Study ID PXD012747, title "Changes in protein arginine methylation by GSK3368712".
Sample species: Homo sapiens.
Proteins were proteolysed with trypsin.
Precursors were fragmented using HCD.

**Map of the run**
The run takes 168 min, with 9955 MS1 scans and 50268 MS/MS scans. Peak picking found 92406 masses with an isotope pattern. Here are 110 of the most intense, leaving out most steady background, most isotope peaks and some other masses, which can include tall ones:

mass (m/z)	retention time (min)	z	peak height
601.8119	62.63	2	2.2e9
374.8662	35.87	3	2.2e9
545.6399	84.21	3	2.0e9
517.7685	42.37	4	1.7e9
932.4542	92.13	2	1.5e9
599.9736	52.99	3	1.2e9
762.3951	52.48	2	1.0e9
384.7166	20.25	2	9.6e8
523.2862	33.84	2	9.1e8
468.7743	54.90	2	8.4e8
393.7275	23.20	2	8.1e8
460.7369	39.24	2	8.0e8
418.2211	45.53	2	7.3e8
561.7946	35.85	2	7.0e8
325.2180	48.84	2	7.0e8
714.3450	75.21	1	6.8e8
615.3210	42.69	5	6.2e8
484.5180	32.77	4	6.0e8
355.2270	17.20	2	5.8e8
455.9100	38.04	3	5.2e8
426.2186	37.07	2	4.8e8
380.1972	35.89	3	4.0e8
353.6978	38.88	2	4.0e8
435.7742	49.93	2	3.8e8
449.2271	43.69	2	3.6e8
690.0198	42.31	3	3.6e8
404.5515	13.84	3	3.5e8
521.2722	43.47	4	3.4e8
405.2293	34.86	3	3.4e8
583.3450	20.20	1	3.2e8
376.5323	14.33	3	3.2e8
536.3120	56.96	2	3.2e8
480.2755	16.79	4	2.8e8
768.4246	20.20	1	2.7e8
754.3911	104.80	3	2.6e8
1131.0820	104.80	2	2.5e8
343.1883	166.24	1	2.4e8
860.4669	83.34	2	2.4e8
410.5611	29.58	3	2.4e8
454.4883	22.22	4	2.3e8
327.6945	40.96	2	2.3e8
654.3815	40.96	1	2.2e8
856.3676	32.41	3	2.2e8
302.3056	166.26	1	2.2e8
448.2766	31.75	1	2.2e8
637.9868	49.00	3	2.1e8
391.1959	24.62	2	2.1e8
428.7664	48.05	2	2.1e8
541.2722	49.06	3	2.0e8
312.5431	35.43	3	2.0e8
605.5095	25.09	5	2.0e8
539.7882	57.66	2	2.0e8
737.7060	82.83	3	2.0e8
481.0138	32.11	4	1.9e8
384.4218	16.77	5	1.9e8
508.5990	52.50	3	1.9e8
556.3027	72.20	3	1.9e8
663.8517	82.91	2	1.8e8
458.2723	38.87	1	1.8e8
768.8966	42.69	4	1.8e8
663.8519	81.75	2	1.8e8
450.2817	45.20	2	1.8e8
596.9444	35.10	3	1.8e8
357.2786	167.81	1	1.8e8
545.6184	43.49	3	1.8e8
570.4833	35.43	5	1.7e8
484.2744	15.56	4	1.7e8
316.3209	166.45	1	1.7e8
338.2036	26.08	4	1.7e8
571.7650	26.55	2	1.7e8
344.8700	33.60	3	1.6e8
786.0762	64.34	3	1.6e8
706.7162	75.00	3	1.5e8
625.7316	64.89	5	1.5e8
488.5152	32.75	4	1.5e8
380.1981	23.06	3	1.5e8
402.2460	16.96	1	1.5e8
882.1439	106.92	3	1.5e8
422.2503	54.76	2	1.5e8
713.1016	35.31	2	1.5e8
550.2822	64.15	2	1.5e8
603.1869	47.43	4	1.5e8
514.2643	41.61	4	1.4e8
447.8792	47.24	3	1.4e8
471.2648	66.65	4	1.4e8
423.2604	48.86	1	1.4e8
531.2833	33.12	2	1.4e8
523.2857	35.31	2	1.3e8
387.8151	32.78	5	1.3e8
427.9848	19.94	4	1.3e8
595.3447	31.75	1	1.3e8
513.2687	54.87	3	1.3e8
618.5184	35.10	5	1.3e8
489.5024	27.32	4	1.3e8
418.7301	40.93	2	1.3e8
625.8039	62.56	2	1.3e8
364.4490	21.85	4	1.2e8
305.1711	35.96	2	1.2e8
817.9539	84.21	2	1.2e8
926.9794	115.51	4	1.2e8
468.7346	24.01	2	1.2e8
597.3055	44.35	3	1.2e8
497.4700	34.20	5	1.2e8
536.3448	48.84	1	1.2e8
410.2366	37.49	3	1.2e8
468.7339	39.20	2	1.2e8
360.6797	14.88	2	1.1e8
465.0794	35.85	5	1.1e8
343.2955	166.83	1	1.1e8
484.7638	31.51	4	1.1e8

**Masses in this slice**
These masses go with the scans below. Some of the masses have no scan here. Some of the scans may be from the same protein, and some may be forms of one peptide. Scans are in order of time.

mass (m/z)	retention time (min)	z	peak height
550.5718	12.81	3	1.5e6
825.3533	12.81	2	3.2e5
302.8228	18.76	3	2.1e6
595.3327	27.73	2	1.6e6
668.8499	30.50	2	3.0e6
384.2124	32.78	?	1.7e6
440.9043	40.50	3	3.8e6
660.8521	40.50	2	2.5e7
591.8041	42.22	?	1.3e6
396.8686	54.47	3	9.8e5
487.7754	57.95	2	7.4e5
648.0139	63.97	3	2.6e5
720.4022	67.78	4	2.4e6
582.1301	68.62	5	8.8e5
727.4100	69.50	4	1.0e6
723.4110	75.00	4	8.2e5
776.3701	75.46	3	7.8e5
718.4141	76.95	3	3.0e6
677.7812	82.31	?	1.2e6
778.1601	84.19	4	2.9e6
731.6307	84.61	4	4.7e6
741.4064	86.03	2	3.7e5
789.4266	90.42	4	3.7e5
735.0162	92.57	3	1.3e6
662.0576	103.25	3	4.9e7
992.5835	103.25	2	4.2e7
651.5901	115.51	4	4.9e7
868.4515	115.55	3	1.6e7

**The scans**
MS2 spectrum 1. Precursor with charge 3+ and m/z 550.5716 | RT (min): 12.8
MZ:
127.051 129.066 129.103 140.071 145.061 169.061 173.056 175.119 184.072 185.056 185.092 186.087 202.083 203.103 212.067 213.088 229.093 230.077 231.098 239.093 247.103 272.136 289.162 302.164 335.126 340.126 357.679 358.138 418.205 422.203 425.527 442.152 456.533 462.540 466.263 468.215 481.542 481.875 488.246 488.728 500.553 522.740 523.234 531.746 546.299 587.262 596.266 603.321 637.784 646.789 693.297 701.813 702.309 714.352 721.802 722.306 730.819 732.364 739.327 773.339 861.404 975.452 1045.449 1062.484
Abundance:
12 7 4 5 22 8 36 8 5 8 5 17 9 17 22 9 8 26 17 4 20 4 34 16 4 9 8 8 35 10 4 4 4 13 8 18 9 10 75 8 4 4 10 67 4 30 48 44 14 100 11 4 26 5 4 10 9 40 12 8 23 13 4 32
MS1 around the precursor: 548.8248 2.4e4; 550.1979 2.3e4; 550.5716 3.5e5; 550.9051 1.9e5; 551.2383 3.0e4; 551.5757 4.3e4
Proposed peptides:
- DGGQTESNEEGKENR, 99%
Annotated peaks: 175.119 -> y1; 289.162 -> y2; 418.205 -> y3; 546.299 -> y4; 603.321 -> y5; 302.164 -> y5++; 732.364 -> y6; 861.404 -> y7; 975.452 -> y8; 1062.484 -> y9; 531.746 -> y9++; 596.266 -> y10++; 646.789 -> y11++; 739.327 -> y13++; 173.056 -> b2; 230.077 -> b3; 358.138 -> b4; 272.136 -> y2-NH3; 714.352 -> y6-H2O; 357.679 -> y6-H2O++; 422.203 -> y7-H2O++; 1045.449 -> y9-NH3; 522.740 -> y9-H2O++; 523.234 -> y9-NH3++; 587.262 -> y10-H2O++; 637.784 -> y11-H2O++; 701.813 -> y12-H2O++; 702.309 -> y12-NH3++; 730.819 -> y13-NH3++; 212.067 -> b3-H2O; 340.126 -> b4-H2O; 145.061 -> a2; 202.083 -> a3; 186.087 -> internal-GQ; 203.103 -> internal-TE-CO; 213.088 -> internal-TE-H2O; 231.098 -> internal-TE

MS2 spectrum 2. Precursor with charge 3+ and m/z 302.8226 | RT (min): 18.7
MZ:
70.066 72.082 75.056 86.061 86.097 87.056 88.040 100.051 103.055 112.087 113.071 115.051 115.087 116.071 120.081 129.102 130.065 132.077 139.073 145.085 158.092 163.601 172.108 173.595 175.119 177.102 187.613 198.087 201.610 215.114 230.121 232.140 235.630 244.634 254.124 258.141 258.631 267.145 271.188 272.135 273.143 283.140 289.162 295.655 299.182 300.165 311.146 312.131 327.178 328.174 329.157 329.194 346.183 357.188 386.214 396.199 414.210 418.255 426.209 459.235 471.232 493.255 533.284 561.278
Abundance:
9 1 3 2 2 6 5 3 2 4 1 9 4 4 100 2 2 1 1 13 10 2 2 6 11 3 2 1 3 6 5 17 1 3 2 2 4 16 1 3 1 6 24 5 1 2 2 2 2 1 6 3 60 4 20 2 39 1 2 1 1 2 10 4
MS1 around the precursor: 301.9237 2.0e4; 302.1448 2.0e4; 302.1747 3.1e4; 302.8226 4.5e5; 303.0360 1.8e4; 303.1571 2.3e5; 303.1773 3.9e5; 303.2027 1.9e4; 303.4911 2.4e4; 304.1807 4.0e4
Proposed peptides:
- LHYFNGR, 35%
Annotated peaks: 175.119 -> y1; 232.140 -> y2; 346.183 -> y3; 173.595 -> y3++; 493.255 -> y4; 414.210 -> b3; 561.278 -> b4; 158.092 -> y1-NH3; 215.114 -> y2-NH3; 328.174 -> y3-H2O; 329.157 -> y3-NH3; 396.199 -> b3-H2O; 386.214 -> a3; 533.284 -> a4; 86.097 -> imm(L/I); 87.056 -> imm(N); 112.087 -> imm(R-NH3); 120.081 -> imm(F)

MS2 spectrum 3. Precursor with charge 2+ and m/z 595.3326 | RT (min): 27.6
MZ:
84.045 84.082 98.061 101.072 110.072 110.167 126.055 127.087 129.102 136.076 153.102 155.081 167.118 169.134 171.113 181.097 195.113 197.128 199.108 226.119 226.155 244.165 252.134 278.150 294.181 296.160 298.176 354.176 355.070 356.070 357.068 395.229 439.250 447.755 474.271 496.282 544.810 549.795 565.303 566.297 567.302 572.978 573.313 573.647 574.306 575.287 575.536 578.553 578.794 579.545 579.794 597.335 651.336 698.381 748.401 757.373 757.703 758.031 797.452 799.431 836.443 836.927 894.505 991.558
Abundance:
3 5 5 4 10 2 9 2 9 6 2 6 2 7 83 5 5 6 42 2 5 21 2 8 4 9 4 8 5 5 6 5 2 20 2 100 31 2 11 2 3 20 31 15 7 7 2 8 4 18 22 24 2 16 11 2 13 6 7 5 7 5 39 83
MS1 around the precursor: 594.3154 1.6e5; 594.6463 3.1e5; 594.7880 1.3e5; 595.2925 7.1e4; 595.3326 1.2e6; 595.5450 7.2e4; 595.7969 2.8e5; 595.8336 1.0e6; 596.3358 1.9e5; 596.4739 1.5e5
Proposed peptides:
- TPPPVTPQQPK, 99%
Annotated peaks: 244.165 -> y2; 597.335 -> y5; 698.381 -> y6; 797.452 -> y7; 894.505 -> y8; 447.755 -> y8++; 991.558 -> y9; 496.282 -> y9++; 544.810 -> y10++; 199.108 -> b2; 296.160 -> b3; 129.102 -> y1-H2O; 226.155 -> y2-H2O; 181.097 -> b2-H2O; 278.150 -> b3-H2O; 474.271 -> b5-H2O; 171.113 -> a2; 167.118 -> internal-PP-CO; 169.134 -> internal-PV-CO; 195.113 -> internal-PP; 197.128 -> internal-PV; 226.119 -> internal-PQ; 294.181 -> internal-PPV; 298.176 -> internal-PVT; 354.176 -> internal-PQQ; 395.229 -> internal-PPVT; 84.045 -> imm(Q-NH3); 84.082 -> imm(K-NH3); 101.072 -> imm(Q)

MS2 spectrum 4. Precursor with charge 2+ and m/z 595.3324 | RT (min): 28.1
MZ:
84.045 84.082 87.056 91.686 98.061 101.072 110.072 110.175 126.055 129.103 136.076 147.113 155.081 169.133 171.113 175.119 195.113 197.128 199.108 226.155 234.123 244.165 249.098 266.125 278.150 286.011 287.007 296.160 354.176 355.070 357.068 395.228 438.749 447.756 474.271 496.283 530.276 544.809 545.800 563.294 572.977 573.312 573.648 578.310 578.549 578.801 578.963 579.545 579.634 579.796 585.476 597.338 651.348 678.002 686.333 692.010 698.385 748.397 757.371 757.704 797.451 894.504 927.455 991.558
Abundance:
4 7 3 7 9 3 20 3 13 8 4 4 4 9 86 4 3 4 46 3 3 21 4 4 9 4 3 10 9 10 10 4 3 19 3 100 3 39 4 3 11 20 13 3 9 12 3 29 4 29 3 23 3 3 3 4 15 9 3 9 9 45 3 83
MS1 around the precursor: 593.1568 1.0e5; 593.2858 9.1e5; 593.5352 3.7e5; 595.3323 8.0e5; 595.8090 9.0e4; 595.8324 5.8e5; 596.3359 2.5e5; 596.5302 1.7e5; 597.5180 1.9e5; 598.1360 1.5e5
The same precursor as scan 3. Recurring here: scan 3's y5, y6, y7, y8, y8++, y9, y9++ and y10++.
Proposed peptides:
- TPPPVTPQQPK, 99%
Annotated peaks: 147.113 -> y1; 244.165 -> y2; 597.338 -> y5; 698.385 -> y6; 797.451 -> y7; 894.504 -> y8; 447.756 -> y8++; 991.558 -> y9; 496.283 -> y9++; 544.809 -> y10++; 199.108 -> b2; 296.160 -> b3; 129.103 -> y1-H2O; 226.155 -> y2-H2O; 438.749 -> y8-H2O++; 278.150 -> b3-H2O; 474.271 -> b5-H2O; 171.113 -> a2; 169.133 -> internal-PV-CO; 195.113 -> internal-PP; 197.128 -> internal-PV; 354.176 -> internal-PQQ; 395.228 -> internal-PPVT; 651.348 -> internal-PVTPQQ; 84.045 -> imm(Q-NH3); 84.082 -> imm(K-NH3); 101.072 -> imm(Q)

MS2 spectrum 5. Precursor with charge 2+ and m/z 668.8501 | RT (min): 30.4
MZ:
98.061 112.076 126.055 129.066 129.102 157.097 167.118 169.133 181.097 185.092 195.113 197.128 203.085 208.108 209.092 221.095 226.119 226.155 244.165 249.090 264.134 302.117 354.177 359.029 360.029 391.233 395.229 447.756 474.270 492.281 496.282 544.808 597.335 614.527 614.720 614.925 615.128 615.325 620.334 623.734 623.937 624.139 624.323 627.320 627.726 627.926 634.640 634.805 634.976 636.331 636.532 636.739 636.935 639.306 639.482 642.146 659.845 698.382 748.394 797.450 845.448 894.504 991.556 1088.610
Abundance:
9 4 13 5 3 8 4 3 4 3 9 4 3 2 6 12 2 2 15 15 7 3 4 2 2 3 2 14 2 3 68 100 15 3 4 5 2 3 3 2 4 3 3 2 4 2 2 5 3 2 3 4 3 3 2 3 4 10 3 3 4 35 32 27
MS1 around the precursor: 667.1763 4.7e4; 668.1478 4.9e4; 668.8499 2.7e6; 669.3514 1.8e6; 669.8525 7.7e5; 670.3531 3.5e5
Compared with scan 3, the neutral mass is about 147.04 Da heavier. Shared peaks include scan 3's y5, y6, y7, y8, y8++, y9, y9++ and y10++.
Proposed peptides:
- M(ox)TPPPVTPQQPK, 99%
Annotated peaks: 244.165 -> y2; 597.335 -> y5; 698.382 -> y6; 797.450 -> y7; 894.504 -> y8; 447.756 -> y8++; 991.556 -> y9; 496.282 -> y9++; 1088.610 -> y10; 544.808 -> y10++; 249.090 -> b2; 129.102 -> y1-H2O; 226.155 -> y2-H2O; 185.092 -> b2-CH4SO; 221.095 -> a2; 659.845 -> precursor-H2O++; 167.118 -> internal-PP-CO; 169.133 -> internal-PV-CO; 195.113 -> internal-PP; 197.128 -> internal-PV; 226.119 -> internal-PQ; 354.177 -> internal-PQQ; 391.233 -> internal-PPPV; 395.229 -> internal-PPVT; 492.281 -> internal-PPPVT

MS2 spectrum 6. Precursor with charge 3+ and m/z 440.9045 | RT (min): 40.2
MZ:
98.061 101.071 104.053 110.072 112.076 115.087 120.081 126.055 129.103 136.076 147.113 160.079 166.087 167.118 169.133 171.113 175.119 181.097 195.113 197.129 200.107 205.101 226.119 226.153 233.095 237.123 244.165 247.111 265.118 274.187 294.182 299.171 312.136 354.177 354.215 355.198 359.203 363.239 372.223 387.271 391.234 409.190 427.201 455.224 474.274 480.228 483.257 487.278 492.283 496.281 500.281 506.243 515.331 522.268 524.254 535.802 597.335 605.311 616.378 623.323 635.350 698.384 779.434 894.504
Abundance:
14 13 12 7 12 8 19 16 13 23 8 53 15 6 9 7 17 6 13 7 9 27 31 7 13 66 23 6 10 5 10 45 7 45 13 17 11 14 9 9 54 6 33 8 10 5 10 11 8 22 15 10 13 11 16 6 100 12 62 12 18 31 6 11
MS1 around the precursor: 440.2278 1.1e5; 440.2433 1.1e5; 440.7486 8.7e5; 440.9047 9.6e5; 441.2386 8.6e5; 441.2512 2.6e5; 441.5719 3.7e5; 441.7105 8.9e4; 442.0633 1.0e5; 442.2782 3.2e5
Against scan 5, this peptide measures about 15.99 Da lighter. Recurring here: scan 5's y2, y5, y6, y8 and y9++. Moved by the same mass: that scan's b2 to 233.095.
Proposed peptides:
- MTPPPVTPQQPK, 99%
Annotated peaks: 147.113 -> y1; 244.165 -> y2; 372.223 -> y3; 500.281 -> y4; 597.335 -> y5; 299.171 -> y5++; 698.384 -> y6; 894.504 -> y8; 496.281 -> y9++; 233.095 -> b2; 427.201 -> b4; 524.254 -> b5; 623.323 -> b6; 129.103 -> y1-H2O; 226.153 -> y2-H2O; 354.215 -> y3-H2O; 355.198 -> y3-NH3; 483.257 -> y4-NH3; 779.434 -> y7-H2O; 487.278 -> y9-H2O++; 535.802 -> y10-H2O++; 312.136 -> b3-H2O; 409.190 -> b4-H2O; 506.243 -> b5-H2O; 605.311 -> b6-H2O; 205.101 -> a2; 167.118 -> internal-PP-CO; 169.133 -> internal-PV-CO; 195.113 -> internal-PP; 197.129 -> internal-PV; 226.119 -> internal-PQ; 294.182 -> internal-PPV; 354.177 -> internal-PQQ; 391.234 -> internal-PPPV; 455.224 -> internal-TPQQ; 492.283 -> internal-PPPVT; 101.071 -> imm(Q); 104.053 -> imm(M)

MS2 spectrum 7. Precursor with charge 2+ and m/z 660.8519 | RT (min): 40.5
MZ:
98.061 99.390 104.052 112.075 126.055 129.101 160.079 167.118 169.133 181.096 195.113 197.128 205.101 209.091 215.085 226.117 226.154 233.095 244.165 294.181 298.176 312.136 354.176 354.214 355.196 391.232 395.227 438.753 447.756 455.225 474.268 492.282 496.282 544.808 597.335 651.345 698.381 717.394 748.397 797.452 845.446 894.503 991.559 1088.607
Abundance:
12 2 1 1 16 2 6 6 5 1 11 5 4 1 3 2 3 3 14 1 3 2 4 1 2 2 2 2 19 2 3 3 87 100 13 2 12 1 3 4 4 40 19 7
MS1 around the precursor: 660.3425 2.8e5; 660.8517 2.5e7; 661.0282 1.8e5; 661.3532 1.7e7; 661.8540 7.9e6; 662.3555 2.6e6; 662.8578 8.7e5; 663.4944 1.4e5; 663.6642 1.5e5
The same neutral mass as scan 6, at another charge and at about the same time. The peaks in common include scan 6's b2, y2, y5, y6, y8 and y9++.
Proposed peptides:
- MTPPPVTPQQPK, 99%
Annotated peaks: 244.165 -> y2; 597.335 -> y5; 698.381 -> y6; 797.452 -> y7; 894.503 -> y8; 447.756 -> y8++; 991.559 -> y9; 496.282 -> y9++; 1088.607 -> y10; 544.808 -> y10++; 233.095 -> b2; 129.101 -> y1-H2O; 226.154 -> y2-H2O; 354.214 -> y3-H2O; 355.196 -> y3-NH3; 438.753 -> y8-H2O++; 215.085 -> b2-H2O; 312.136 -> b3-H2O; 205.101 -> a2; 167.118 -> internal-PP-CO; 169.133 -> internal-PV-CO; 195.113 -> internal-PP; 197.128 -> internal-PV; 226.117 -> internal-PQ; 294.181 -> internal-PPV; 298.176 -> internal-PVT; 354.176 -> internal-PQQ; 391.232 -> internal-PPPV; 395.227 -> internal-PPVT; 455.225 -> internal-TPQQ; 492.282 -> internal-PPPVT; 651.345 -> internal-PVTPQQ; 104.052 -> imm(M)

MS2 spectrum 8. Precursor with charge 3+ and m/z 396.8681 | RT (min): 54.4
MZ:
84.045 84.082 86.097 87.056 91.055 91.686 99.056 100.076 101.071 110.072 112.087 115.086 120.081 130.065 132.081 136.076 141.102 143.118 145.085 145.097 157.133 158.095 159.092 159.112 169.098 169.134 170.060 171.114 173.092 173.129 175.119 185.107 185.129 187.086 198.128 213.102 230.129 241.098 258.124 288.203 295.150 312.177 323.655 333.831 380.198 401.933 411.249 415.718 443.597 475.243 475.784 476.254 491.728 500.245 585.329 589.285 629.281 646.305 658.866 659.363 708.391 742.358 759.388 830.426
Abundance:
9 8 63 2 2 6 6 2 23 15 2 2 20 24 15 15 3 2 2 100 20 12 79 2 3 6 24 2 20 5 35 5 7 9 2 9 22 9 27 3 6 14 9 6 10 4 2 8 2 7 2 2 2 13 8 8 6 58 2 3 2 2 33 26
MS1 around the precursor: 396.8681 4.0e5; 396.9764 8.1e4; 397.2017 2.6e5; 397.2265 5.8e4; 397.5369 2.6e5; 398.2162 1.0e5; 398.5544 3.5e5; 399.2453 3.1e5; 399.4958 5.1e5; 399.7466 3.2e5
Proposed peptides:
- TAWALGNYHR, 99%
Annotated peaks: 175.119 -> y1; 312.177 -> y2; 475.243 -> y3; 589.285 -> y4; 295.150 -> y4++; 646.305 -> y5; 323.655 -> y5++; 759.388 -> y6; 380.198 -> y6++; 830.426 -> y7; 415.718 -> y7++; 173.092 -> b2; 158.095 -> y1-NH3; 629.281 -> y5-NH3; 742.358 -> y6-NH3; 500.245 -> y8-NH3++; 145.097 -> a2; 143.118 -> internal-LG-CO; 157.133 -> internal-AL-CO; 171.114 -> internal-LG; 185.129 -> internal-AL; 230.129 -> internal-AW-CO; 258.124 -> internal-AW; 86.097 -> imm(L/I); 87.056 -> imm(N); 110.072 -> imm(H); 112.087 -> imm(R-NH3); 136.076 -> imm(Y); 159.092 -> imm(W)

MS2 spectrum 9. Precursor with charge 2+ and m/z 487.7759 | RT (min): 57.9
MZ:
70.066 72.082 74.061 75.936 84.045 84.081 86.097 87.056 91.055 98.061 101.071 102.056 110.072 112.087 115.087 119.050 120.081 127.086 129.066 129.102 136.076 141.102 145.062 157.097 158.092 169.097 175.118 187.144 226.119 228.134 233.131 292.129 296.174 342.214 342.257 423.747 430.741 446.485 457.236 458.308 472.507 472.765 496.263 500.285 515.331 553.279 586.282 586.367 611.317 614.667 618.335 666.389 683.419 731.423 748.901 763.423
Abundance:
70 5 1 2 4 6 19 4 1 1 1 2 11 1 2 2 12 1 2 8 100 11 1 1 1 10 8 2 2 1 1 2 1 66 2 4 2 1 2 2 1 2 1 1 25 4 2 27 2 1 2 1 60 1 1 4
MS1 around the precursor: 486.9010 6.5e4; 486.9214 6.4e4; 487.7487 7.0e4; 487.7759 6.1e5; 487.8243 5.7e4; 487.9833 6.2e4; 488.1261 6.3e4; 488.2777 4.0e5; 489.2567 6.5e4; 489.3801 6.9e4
Proposed peptides:
- AGYPAGGLLR, 99%
Annotated peaks: 175.118 -> y1; 458.308 -> y4; 515.331 -> y5; 586.367 -> y6; 683.419 -> y7; 342.214 -> y7++; 423.747 -> y8++; 129.066 -> b2; 292.129 -> b3; 158.092 -> y1-NH3; 666.389 -> y7-NH3; 101.071 -> a2; 141.102 -> internal-PA-CO; 169.097 -> internal-PA; 226.119 -> internal-PAG; 228.134 -> internal-GGL; 70.066 -> imm(P); 86.097 -> imm(L/I); 112.087 -> imm(R-NH3); 136.076 -> imm(Y)

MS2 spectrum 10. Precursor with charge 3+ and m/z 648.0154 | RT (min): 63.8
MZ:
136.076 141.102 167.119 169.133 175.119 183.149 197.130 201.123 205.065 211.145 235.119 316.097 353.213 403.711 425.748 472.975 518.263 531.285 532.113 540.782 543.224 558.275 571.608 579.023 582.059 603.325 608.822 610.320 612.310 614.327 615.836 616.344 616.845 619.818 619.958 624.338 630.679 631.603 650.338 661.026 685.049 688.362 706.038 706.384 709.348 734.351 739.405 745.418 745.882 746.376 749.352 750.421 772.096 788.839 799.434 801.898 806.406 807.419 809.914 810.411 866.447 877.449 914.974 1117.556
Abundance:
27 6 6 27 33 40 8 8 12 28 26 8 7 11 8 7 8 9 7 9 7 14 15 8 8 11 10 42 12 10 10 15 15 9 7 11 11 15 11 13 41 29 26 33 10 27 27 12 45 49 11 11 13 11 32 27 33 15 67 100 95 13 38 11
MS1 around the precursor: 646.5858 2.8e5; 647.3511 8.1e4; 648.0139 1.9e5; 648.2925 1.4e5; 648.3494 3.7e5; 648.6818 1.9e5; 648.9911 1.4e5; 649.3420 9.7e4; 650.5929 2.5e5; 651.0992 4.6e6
Proposed peptides:
- LPLQDQWR(me2)APPPPQDR, 85%
Annotated peaks: 175.119 -> y1; 612.310 -> y5; 806.406 -> y7; 403.711 -> y7++; 877.449 -> y8; 624.338 -> y10++; 688.362 -> y11++; 745.882 -> y12++; 809.914 -> y13++; 866.447 -> y14++; 914.974 -> y15++; 610.320 -> y15+++; 211.145 -> b2; 608.822 -> b10-NH3++; 183.149 -> a2; 810.411 -> y13++ 13C

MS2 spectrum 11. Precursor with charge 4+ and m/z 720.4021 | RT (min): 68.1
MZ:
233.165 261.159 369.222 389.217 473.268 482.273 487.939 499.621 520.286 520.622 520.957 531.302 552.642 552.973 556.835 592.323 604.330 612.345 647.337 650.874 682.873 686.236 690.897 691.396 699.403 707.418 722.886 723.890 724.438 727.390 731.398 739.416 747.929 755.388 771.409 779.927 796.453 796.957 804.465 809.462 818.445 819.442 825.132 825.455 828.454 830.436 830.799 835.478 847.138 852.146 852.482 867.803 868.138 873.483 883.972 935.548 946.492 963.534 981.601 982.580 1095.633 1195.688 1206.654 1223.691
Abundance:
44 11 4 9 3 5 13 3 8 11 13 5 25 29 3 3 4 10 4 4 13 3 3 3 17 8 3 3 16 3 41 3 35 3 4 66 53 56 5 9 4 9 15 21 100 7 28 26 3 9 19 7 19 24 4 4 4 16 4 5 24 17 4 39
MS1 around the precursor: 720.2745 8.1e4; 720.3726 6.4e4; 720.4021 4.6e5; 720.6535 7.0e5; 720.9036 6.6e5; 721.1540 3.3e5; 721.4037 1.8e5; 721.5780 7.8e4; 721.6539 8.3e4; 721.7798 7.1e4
Proposed peptides:
- FIQPR(me2)PTLNQPPPPLIRPANSM(ox)PPR, 30%
Annotated peaks: 369.222 -> y3; 682.873 -> y12++; 731.398 -> y13++; 487.939 -> y13+++; 779.927 -> y14++; 520.286 -> y14+++; 828.454 -> y15++; 552.642 -> y15+++; 830.799 -> y22+++; 873.483 -> y23+++; 261.159 -> b2; 389.217 -> b3; 981.601 -> b8; 1095.633 -> b9; 1223.691 -> b10; 612.345 -> b10++; 650.874 -> y12-CH4SO++; 699.403 -> y13-CH4SO++; 722.886 -> y13-NH3++; 747.929 -> y14-CH4SO++; 771.409 -> y14-NH3++; 796.453 -> y15-CH4SO++; 819.442 -> y15-H2O++; 883.972 -> y16-NH3++; 1206.654 -> b10-NH3; 233.165 -> a2; 1195.688 -> a10; 707.418 -> internal-PR(me2)PTLN; 520.622 -> y14+++ 13C; 520.957 -> y14+++ 13C2; 552.973 -> y15+++ 13C; 796.957 -> y15-CH4SO++ 13C

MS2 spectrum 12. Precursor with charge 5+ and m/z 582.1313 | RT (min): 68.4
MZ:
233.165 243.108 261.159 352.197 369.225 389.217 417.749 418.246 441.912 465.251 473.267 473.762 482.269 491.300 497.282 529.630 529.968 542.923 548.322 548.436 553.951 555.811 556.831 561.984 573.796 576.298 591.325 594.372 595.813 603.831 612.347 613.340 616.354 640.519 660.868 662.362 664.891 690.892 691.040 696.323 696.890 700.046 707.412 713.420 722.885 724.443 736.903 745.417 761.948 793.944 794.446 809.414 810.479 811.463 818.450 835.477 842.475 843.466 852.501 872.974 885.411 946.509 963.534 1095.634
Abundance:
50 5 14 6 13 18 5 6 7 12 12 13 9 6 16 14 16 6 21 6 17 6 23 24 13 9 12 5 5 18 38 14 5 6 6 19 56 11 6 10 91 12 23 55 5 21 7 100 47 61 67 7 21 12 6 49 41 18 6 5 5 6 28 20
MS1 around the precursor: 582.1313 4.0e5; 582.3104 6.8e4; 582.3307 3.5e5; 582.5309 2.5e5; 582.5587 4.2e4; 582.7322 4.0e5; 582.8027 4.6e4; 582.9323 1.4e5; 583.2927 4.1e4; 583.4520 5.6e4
Proposed peptides:
- FIQPR(me2)PTLNQPPPPLIR(me2)PANSM(ox)PPR, 35%
Annotated peaks: 369.225 -> y3; 885.411 -> y8; 696.890 -> y12++; 745.417 -> y13++; 497.282 -> y13+++; 793.944 -> y14++; 529.630 -> y14+++; 842.475 -> y15++; 561.984 -> y15+++; 963.534 -> y17++; 261.159 -> b2; 389.217 -> b3; 491.300 -> b8++; 1095.634 -> b9; 548.322 -> b9++; 612.347 -> b10++; 660.868 -> b11++; 352.197 -> y3-NH3; 664.891 -> y12-CH4SO++; 713.420 -> y13-CH4SO++; 736.903 -> y13-NH3++; 761.948 -> y14-CH4SO++; 603.831 -> b10-NH3++; 233.165 -> a2; 243.108 -> internal-NQ; 529.968 -> y14+++ 13C; 794.446 -> y14++ 13C

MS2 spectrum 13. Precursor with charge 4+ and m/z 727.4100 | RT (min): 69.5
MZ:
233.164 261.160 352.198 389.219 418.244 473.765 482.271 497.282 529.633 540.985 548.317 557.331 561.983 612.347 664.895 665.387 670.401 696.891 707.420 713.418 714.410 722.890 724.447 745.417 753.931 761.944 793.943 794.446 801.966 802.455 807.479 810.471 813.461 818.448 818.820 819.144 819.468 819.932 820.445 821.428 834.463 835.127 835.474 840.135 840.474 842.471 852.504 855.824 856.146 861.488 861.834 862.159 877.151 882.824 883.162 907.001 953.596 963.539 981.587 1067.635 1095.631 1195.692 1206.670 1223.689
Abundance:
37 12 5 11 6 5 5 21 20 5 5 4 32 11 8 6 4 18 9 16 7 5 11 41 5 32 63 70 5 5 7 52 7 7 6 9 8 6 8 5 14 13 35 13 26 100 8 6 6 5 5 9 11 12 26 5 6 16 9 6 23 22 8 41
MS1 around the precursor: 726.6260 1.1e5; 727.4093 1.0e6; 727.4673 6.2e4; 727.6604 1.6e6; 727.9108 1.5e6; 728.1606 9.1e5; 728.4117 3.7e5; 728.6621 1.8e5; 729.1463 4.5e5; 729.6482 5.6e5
Proposed peptides:
- FIQPR(me2)PTLNQPPPPLIR(me2)PANSM(ox)PPR, 35%
Annotated peaks: 696.891 -> y12++; 745.417 -> y13++; 497.282 -> y13+++; 793.943 -> y14++; 529.633 -> y14+++; 842.471 -> y15++; 561.983 -> y15+++; 840.135 -> y22+++; 882.824 -> y23+++; 261.160 -> b2; 389.219 -> b3; 670.401 -> b5; 981.587 -> b8; 1095.631 -> b9; 548.317 -> b9++; 1223.689 -> b10; 612.347 -> b10++; 352.198 -> y3-NH3; 821.428 -> y8-CH4SO; 664.895 -> y12-CH4SO++; 713.418 -> y13-CH4SO++; 761.944 -> y14-CH4SO++; 810.471 -> y15-CH4SO++; 1206.670 -> b10-NH3; 233.164 -> a2; 953.596 -> a8; 1067.635 -> a9; 1195.692 -> a10; 707.420 -> internal-PR(me2)PTLN; 794.446 -> y14++ 13C; 840.474 -> y22+++ 13C; 883.162 -> y23+++ 13C

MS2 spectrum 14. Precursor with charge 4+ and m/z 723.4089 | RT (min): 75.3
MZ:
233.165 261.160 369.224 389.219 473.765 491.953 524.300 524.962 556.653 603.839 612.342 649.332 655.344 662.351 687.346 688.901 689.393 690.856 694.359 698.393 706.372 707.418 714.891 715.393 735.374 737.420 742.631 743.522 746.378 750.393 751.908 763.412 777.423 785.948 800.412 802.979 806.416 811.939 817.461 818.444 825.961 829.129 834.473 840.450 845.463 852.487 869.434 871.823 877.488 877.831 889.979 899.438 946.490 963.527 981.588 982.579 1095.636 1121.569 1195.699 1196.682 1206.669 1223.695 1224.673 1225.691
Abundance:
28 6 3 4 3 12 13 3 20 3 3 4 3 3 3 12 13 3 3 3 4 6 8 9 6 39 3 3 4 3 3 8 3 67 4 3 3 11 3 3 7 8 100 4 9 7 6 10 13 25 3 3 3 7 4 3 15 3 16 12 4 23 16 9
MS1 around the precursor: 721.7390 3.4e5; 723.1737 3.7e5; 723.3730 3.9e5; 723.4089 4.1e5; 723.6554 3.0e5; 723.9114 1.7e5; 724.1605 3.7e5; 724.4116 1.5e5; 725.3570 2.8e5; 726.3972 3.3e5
Proposed peptides:
- FIQPR(me2)PTLNQPPPPLIR(me2)PANSMPPR, 35%
Annotated peaks: 369.224 -> y3; 869.434 -> y8; 688.901 -> y12++; 737.420 -> y13++; 491.953 -> y13+++; 785.948 -> y14++; 524.300 -> y14+++; 834.473 -> y15++; 556.653 -> y15+++; 877.488 -> y23+++; 261.160 -> b2; 389.219 -> b3; 981.588 -> b8; 1095.636 -> b9; 1223.695 -> b10; 612.342 -> b10++; 777.423 -> y14-NH3++; 825.961 -> y15-NH3++; 889.979 -> y16-NH3++; 1206.669 -> b10-NH3; 603.839 -> b10-NH3++; 233.165 -> a2; 1195.699 -> a10; 707.418 -> internal-PR(me2)PTLN

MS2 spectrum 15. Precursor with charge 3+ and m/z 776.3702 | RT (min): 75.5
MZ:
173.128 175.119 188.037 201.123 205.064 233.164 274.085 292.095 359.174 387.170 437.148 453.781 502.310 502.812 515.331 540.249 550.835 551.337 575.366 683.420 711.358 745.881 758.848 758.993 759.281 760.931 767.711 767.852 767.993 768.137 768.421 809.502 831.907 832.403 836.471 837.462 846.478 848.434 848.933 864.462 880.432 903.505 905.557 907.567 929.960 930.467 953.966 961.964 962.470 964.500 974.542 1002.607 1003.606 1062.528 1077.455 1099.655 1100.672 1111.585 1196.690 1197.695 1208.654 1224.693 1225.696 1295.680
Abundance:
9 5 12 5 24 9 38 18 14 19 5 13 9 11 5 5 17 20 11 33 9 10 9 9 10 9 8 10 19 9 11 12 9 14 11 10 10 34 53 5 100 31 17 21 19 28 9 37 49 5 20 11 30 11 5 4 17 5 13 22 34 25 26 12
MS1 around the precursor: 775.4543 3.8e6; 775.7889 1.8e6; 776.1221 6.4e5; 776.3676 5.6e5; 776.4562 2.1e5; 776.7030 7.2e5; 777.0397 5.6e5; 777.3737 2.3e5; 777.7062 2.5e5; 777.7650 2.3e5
Against scan 9, this peptide measures about 1352.55 Da heavier. Shared peaks include that scan's y1, y5 and y7.
Proposed peptides:
- GM(ox)SIYPGYM(ox)SPHAGYPAGGLLR, 99%
Annotated peaks: 175.119 -> y1; 515.331 -> y5; 683.420 -> y7; 846.478 -> y8; 903.505 -> y9; 974.542 -> y10; 1208.654 -> y12; 1295.680 -> y13; 831.907 -> y16++; 880.432 -> y17++; 961.964 -> y18++; 205.064 -> b2; 292.095 -> b3; 848.434 -> y17-CH4SO++; 929.960 -> y18-CH4SO++; 274.085 -> b3-H2O; 387.170 -> b4-H2O; 832.403 -> y16++ 13C; 848.933 -> y17-CH4SO++ 13C; 930.467 -> y18-CH4SO++ 13C; 962.470 -> y18++ 13C

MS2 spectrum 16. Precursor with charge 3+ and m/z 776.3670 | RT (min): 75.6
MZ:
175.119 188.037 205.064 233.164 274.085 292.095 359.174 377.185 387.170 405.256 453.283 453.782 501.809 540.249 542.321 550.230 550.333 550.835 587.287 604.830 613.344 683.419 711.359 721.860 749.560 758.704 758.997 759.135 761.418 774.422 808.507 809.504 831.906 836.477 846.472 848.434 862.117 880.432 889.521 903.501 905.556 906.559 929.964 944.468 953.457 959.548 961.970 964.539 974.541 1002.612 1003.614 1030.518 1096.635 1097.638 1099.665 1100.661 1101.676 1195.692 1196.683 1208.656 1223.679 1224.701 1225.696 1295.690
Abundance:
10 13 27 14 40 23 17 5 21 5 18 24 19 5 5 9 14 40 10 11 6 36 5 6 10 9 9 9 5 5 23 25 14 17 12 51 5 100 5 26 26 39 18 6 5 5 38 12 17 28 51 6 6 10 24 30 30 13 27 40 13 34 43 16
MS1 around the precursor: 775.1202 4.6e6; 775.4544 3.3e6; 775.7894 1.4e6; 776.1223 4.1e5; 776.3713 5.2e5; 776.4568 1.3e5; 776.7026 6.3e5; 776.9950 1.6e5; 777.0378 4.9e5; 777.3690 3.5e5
Same precursor as scan 15 and at about the same time. Shared peaks include scan 15's y8, y9, y10, y12, y13, y16++, y17++ and y18++.
Proposed peptides:
- GM(ox)SIYPGYM(ox)SPHAGYPAGGLLR, 99%
Annotated peaks: 175.119 -> y1; 683.419 -> y7; 846.472 -> y8; 903.501 -> y9; 974.541 -> y10; 1208.656 -> y12; 604.830 -> y12++; 1295.690 -> y13; 721.860 -> y14++; 831.906 -> y16++; 880.432 -> y17++; 961.970 -> y18++; 205.064 -> b2; 292.095 -> b3; 848.434 -> y17-CH4SO++; 929.964 -> y18-CH4SO++; 953.457 -> y18-NH3++; 274.085 -> b3-H2O; 387.170 -> b4-H2O; 550.230 -> b5-H2O

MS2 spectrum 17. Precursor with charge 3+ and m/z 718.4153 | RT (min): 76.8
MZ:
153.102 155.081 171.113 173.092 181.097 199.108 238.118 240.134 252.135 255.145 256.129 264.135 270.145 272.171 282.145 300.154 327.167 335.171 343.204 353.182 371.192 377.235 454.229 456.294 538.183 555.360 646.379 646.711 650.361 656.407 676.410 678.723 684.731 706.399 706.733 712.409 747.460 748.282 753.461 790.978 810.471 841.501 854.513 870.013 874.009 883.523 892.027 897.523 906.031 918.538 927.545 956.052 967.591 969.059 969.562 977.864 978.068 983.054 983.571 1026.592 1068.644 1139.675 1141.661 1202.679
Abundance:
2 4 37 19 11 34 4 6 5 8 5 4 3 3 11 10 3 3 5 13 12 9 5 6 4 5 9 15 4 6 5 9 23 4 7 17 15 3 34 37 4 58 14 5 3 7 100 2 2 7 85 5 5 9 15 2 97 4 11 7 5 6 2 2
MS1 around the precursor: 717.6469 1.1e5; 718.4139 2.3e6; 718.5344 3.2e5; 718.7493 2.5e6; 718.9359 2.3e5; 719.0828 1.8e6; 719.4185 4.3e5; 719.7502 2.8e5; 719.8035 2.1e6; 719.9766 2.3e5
Proposed peptides:
- TPTATTSGIR(me2)ATLTPTVLAPR, 85%
Annotated peaks: 272.171 -> y2; 456.294 -> y4; 555.360 -> y5; 656.407 -> y6; 753.461 -> y7; 377.235 -> y7++; 854.513 -> y8; 967.591 -> y9; 1068.644 -> y10; 1139.675 -> y11; 747.460 -> y14++; 790.978 -> y15++; 841.501 -> y16++; 892.027 -> y17++; 927.545 -> y18++; 978.068 -> y19++; 1026.592 -> y20++; 684.731 -> y20+++; 199.108 -> b2; 300.154 -> b3; 371.192 -> b4; 650.361 -> b13++; 255.145 -> y2-NH3; 918.538 -> y18-H2O++; 969.059 -> y19-H2O++; 969.562 -> y19-NH3++; 181.097 -> b2-H2O; 282.145 -> b3-H2O; 353.182 -> b4-H2O; 454.229 -> b5-H2O; 171.113 -> a2; 712.409 -> precursor-H2O+++; 155.081 -> internal-TA-H2O; 173.092 -> internal-TA; 252.135 -> internal-PTA-H2O; 270.145 -> internal-PTA

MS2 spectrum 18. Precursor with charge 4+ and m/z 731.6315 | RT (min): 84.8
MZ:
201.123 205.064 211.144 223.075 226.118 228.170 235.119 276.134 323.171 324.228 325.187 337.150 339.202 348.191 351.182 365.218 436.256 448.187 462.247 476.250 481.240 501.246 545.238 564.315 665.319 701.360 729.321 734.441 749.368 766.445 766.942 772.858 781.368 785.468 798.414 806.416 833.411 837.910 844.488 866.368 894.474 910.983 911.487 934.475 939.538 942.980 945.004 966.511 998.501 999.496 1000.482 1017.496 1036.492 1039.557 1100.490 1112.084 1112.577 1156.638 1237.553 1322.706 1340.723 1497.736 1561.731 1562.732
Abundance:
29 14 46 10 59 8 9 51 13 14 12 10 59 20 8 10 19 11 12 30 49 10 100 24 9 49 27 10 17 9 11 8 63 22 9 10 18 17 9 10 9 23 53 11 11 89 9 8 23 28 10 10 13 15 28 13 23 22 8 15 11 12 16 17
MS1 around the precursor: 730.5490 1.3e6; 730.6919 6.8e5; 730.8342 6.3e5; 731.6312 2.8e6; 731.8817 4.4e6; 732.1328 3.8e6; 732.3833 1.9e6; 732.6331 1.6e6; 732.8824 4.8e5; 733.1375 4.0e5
Proposed peptides:
- SLFQPQPLQPLLPVQHPHHPSPPQGM(ox), 99%
Annotated peaks: 223.075 -> y2; 448.187 -> y4; 545.238 -> y5; 729.321 -> y7; 1100.490 -> y10; 1237.553 -> y11; 1561.731 -> y14; 781.368 -> y14++; 837.910 -> y15++; 942.980 -> y17++; 1112.084 -> y20++; 201.123 -> b2; 348.191 -> b3; 476.250 -> b4; 701.360 -> b6; 798.414 -> b7; 1039.557 -> b9; 205.064 -> y2-H2O; 481.240 -> y5-CH4SO; 1036.492 -> y10-CH4SO; 1497.736 -> y14-CH4SO; 749.368 -> y14-CH4SO++; 772.858 -> y14-NH3++; 910.983 -> y17-CH4SO++; 934.475 -> y17-NH3++; 998.501 -> y18-NH3++; 894.474 -> b8-NH3; 211.144 -> internal-PL; 226.118 -> internal-QP; 235.119 -> internal-HP; 276.134 -> internal-FQ; 323.171 -> internal-PQP; 324.228 -> internal-PLL; 325.187 -> internal-PVQ; 339.202 -> internal-QPL; 436.256 -> internal-PQPL; 462.247 -> internal-PVQH; 501.246 -> internal-FQPQ; 564.315 -> internal-PQPLQ; 1112.577 -> y20++ 13C; 1562.732 -> y14 13C

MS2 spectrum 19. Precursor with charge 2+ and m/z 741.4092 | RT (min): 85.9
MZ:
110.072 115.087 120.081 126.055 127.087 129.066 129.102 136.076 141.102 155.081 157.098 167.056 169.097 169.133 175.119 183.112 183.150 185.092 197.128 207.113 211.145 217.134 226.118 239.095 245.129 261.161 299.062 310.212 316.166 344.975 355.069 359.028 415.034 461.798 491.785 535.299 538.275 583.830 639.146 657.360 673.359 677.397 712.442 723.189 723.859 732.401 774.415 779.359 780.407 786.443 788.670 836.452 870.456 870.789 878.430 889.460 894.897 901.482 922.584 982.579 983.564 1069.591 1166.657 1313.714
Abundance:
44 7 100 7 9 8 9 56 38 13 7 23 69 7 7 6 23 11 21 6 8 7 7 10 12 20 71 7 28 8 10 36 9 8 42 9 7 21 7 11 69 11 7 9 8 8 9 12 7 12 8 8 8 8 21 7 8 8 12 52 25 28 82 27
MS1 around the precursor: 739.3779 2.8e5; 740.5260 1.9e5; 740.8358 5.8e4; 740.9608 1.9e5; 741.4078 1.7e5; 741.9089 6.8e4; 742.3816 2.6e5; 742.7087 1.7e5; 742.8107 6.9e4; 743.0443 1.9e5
Proposed peptides:
- APFPSPVLPSNLSR, 99%
Annotated peaks: 175.119 -> y1; 673.359 -> y6; 786.443 -> y7; 982.579 -> y9; 491.785 -> y9++; 1069.591 -> y10; 535.299 -> y10++; 1166.657 -> y11; 583.830 -> y11++; 1313.714 -> y12; 657.360 -> y12++; 169.097 -> b2; 316.166 -> b3; 245.129 -> y2-NH3; 141.102 -> a2; 732.401 -> precursor-H2O++; 157.098 -> internal-PS-CO; 169.133 -> internal-PV-CO; 183.150 -> internal-LP-CO; 185.092 -> internal-PS; 197.128 -> internal-PV; 211.145 -> internal-LP; 310.212 -> internal-PVL; 120.081 -> imm(F)

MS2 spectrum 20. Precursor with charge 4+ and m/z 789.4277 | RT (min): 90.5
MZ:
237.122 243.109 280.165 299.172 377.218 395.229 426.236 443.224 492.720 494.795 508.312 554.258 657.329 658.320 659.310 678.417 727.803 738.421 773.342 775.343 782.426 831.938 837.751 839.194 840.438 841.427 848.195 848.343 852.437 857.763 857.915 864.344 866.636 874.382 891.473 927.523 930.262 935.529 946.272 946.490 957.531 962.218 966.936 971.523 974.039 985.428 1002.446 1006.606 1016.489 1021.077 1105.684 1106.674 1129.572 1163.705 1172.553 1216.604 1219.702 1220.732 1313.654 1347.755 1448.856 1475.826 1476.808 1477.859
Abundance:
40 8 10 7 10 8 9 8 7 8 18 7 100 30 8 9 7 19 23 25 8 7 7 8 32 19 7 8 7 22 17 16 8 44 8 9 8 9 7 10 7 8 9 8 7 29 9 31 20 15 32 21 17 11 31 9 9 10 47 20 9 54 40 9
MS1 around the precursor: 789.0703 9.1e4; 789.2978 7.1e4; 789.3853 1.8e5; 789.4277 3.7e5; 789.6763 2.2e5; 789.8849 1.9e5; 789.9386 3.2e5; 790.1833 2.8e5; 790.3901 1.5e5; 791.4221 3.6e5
Proposed peptides:
- LNPR(me2)PVLSTVGGQQPPSLIGIQTDSQSSLH, 35%
Annotated peaks: 443.224 -> y4; 658.320 -> y6; 773.342 -> y7; 874.382 -> y8; 1002.446 -> y9; 1172.553 -> y11; 840.438 -> y16++; 1006.606 -> b9; 1105.684 -> b10; 1219.702 -> b12; 1347.755 -> b13; 1475.826 -> b14; 738.421 -> b14++; 935.529 -> b18++; 554.258 -> y5-NH3; 985.428 -> y9-NH3; 492.720 -> y9-H2O++; 1016.489 -> y20-H2O++; 1216.604 -> y24-H2O++; 494.795 -> b9-H2O++; 243.109 -> internal-GGQ; 299.172 -> internal-GIQ; 395.229 -> internal-PPSL; 508.312 -> internal-PPSLI

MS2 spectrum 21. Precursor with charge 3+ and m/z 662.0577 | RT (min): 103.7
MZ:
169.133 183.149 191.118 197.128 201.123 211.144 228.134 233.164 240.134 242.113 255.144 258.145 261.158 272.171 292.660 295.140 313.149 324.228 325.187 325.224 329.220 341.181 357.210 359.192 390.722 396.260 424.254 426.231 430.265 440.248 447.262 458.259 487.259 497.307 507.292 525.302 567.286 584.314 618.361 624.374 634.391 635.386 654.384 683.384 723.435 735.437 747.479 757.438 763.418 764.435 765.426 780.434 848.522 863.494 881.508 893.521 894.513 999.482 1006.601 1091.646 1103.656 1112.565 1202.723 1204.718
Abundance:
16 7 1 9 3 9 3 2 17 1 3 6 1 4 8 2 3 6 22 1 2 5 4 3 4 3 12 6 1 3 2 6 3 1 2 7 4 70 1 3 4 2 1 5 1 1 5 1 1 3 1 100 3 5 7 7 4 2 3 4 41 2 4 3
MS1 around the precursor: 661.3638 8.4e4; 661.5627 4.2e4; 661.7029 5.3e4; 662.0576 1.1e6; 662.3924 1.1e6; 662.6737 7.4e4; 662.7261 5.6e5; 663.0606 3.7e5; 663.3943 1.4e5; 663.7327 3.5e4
Proposed peptides:
- GTVVTPVQVPLLPVPSQPR, 99%
Annotated peaks: 272.171 -> y2; 487.259 -> y4; 584.314 -> y5; 292.660 -> y5++; 683.384 -> y6; 780.434 -> y7; 390.722 -> y7++; 893.521 -> y8; 447.262 -> y8++; 1006.601 -> y9; 1103.656 -> y10; 1202.723 -> y11; 258.145 -> b3; 357.210 -> b4; 458.259 -> b5; 654.384 -> b7; 881.508 -> b9; 1091.646 -> b11; 1204.718 -> b12; 255.144 -> y2-NH3; 567.286 -> y5-NH3; 240.134 -> b3-H2O; 440.248 -> b5-H2O; 764.435 -> b8-H2O; 863.494 -> b9-H2O; 329.220 -> a4; 430.265 -> a5; 169.133 -> internal-PV-CO; 183.149 -> internal-PL-CO; 197.128 -> internal-PV; 201.123 -> internal-TV; 211.144 -> internal-PL; 228.134 -> internal-VQ; 295.140 -> internal-PSQ-H2O; 313.149 -> internal-PSQ; 324.228 -> internal-PLL; 325.187 -> internal-PVQ; 424.254 -> internal-PVQV; 426.231 -> internal-TPVQ; 634.391 -> internal-PVQVPL

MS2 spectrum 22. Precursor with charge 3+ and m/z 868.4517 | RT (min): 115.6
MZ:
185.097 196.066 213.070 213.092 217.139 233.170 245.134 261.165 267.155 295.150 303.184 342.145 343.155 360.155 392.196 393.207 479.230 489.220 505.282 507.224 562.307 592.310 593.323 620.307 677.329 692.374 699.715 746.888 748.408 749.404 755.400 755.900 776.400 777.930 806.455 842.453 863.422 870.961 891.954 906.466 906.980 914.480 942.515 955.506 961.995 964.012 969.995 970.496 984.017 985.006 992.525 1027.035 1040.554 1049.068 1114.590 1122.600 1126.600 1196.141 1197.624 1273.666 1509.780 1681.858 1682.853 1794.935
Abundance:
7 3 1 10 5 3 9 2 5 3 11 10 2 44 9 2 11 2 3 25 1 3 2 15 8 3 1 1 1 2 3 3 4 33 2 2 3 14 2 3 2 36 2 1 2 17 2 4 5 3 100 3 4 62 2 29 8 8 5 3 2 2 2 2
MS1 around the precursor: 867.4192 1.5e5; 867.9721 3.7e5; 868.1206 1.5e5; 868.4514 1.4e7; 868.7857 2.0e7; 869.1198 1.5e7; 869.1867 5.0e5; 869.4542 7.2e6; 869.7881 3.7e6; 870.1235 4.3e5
Proposed peptides:
- DPFFLGVSGEPR(me2)FPSHLFLEQR, 85%
Annotated peaks: 692.374 -> y5; 942.515 -> y7; 1126.600 -> y9; 1273.666 -> y10; 777.930 -> y12++; 842.453 -> y13++; 870.961 -> y14++; 914.480 -> y15++; 964.012 -> y16++; 992.525 -> y17++; 1049.068 -> y18++; 1122.600 -> y19++; 1196.141 -> y20++; 360.155 -> b3; 507.224 -> b4; 620.307 -> b5; 677.329 -> b6; 776.400 -> b7; 863.422 -> b8; 955.506 -> y16-NH3++; 984.017 -> y17-NH3++; 1040.554 -> y18-NH3++; 342.145 -> b3-H2O; 479.230 -> a4; 592.310 -> a5; 748.408 -> a7; 392.196 -> internal-PFF; 505.282 -> internal-PFFL

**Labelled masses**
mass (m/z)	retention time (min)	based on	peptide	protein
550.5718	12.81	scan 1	DGGQTESNEEGKENR	UBAP2L
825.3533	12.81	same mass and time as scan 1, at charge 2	DGGQTESNEEGKENR	UBAP2L
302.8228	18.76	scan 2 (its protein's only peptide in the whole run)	LHYFNGR (only a guess)	GSTA3, if the peptide is right (rests on one peptide)
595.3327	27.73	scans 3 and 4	TPPPVTPQQPK	RBM33
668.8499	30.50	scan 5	M(ox)TPPPVTPQQPK	RBM33
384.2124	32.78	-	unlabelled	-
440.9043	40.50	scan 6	MTPPPVTPQQPK	RBM33
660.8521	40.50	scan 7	MTPPPVTPQQPK	RBM33
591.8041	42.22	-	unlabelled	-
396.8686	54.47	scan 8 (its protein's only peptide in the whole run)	TAWALGNYHR	LENG8 (rests on one peptide)
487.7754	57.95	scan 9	AGYPAGGLLR	RAD54L2
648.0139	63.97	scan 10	LPLQDQWR(me2)APPPPQDR	RBM33
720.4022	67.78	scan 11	FIQPR(me2)PTLNQPPPPLIRPANSM(ox)PPR (only a guess)	RCOR3, if the peptide is right
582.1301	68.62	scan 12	FIQPR(me2)PTLNQPPPPLIR(me2)PANSM(ox)PPR (only a guess)	RCOR3, if the peptide is right
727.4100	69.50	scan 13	FIQPR(me2)PTLNQPPPPLIR(me2)PANSM(ox)PPR (only a guess)	RCOR3, if the peptide is right
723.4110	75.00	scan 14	FIQPR(me2)PTLNQPPPPLIR(me2)PANSMPPR (only a guess)	RCOR3, if the peptide is right
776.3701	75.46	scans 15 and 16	GM(ox)SIYPGYM(ox)SPHAGYPAGGLLR	RAD54L2
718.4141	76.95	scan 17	TPTATTSGIR(me2)ATLTPTVLAPR	TAF4
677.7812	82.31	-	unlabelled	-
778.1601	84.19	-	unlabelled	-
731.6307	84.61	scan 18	SLFQPQPLQPLLPVQHPHHPSPPQGM(ox)	RBM33
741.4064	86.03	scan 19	APFPSPVLPSNLSR	RAD54L2
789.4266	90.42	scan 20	LNPR(me2)PVLSTVGGQQPPSLIGIQTDSQSSLH (only a guess)	RCOR3, if the peptide is right
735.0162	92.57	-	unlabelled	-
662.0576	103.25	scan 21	GTVVTPVQVPLLPVPSQPR	RBM33
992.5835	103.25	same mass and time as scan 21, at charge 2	GTVVTPVQVPLLPVPSQPR	RBM33
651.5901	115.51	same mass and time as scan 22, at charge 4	DPFFLGVSGEPR(me2)FPSHLFLEQR	RBM33
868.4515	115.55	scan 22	DPFFLGVSGEPR(me2)FPSHLFLEQR	RBM33

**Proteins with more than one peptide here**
- Scans 3, 4, 5, 6, 7, 10, 18, 21 and 22: 6 peptides of RNA-binding protein 33 (RBM33, Q96EV2). These scans cover residues 334-359, 372-383, 393-411 and 443-480 of its 1170 residues.
- Scans 9, 15, 16 and 19: 3 peptides of Helicase ARIP4 (RAD54L2, Q9Y4B4). These scans cover residues 1398-1433 of its 1467 residues.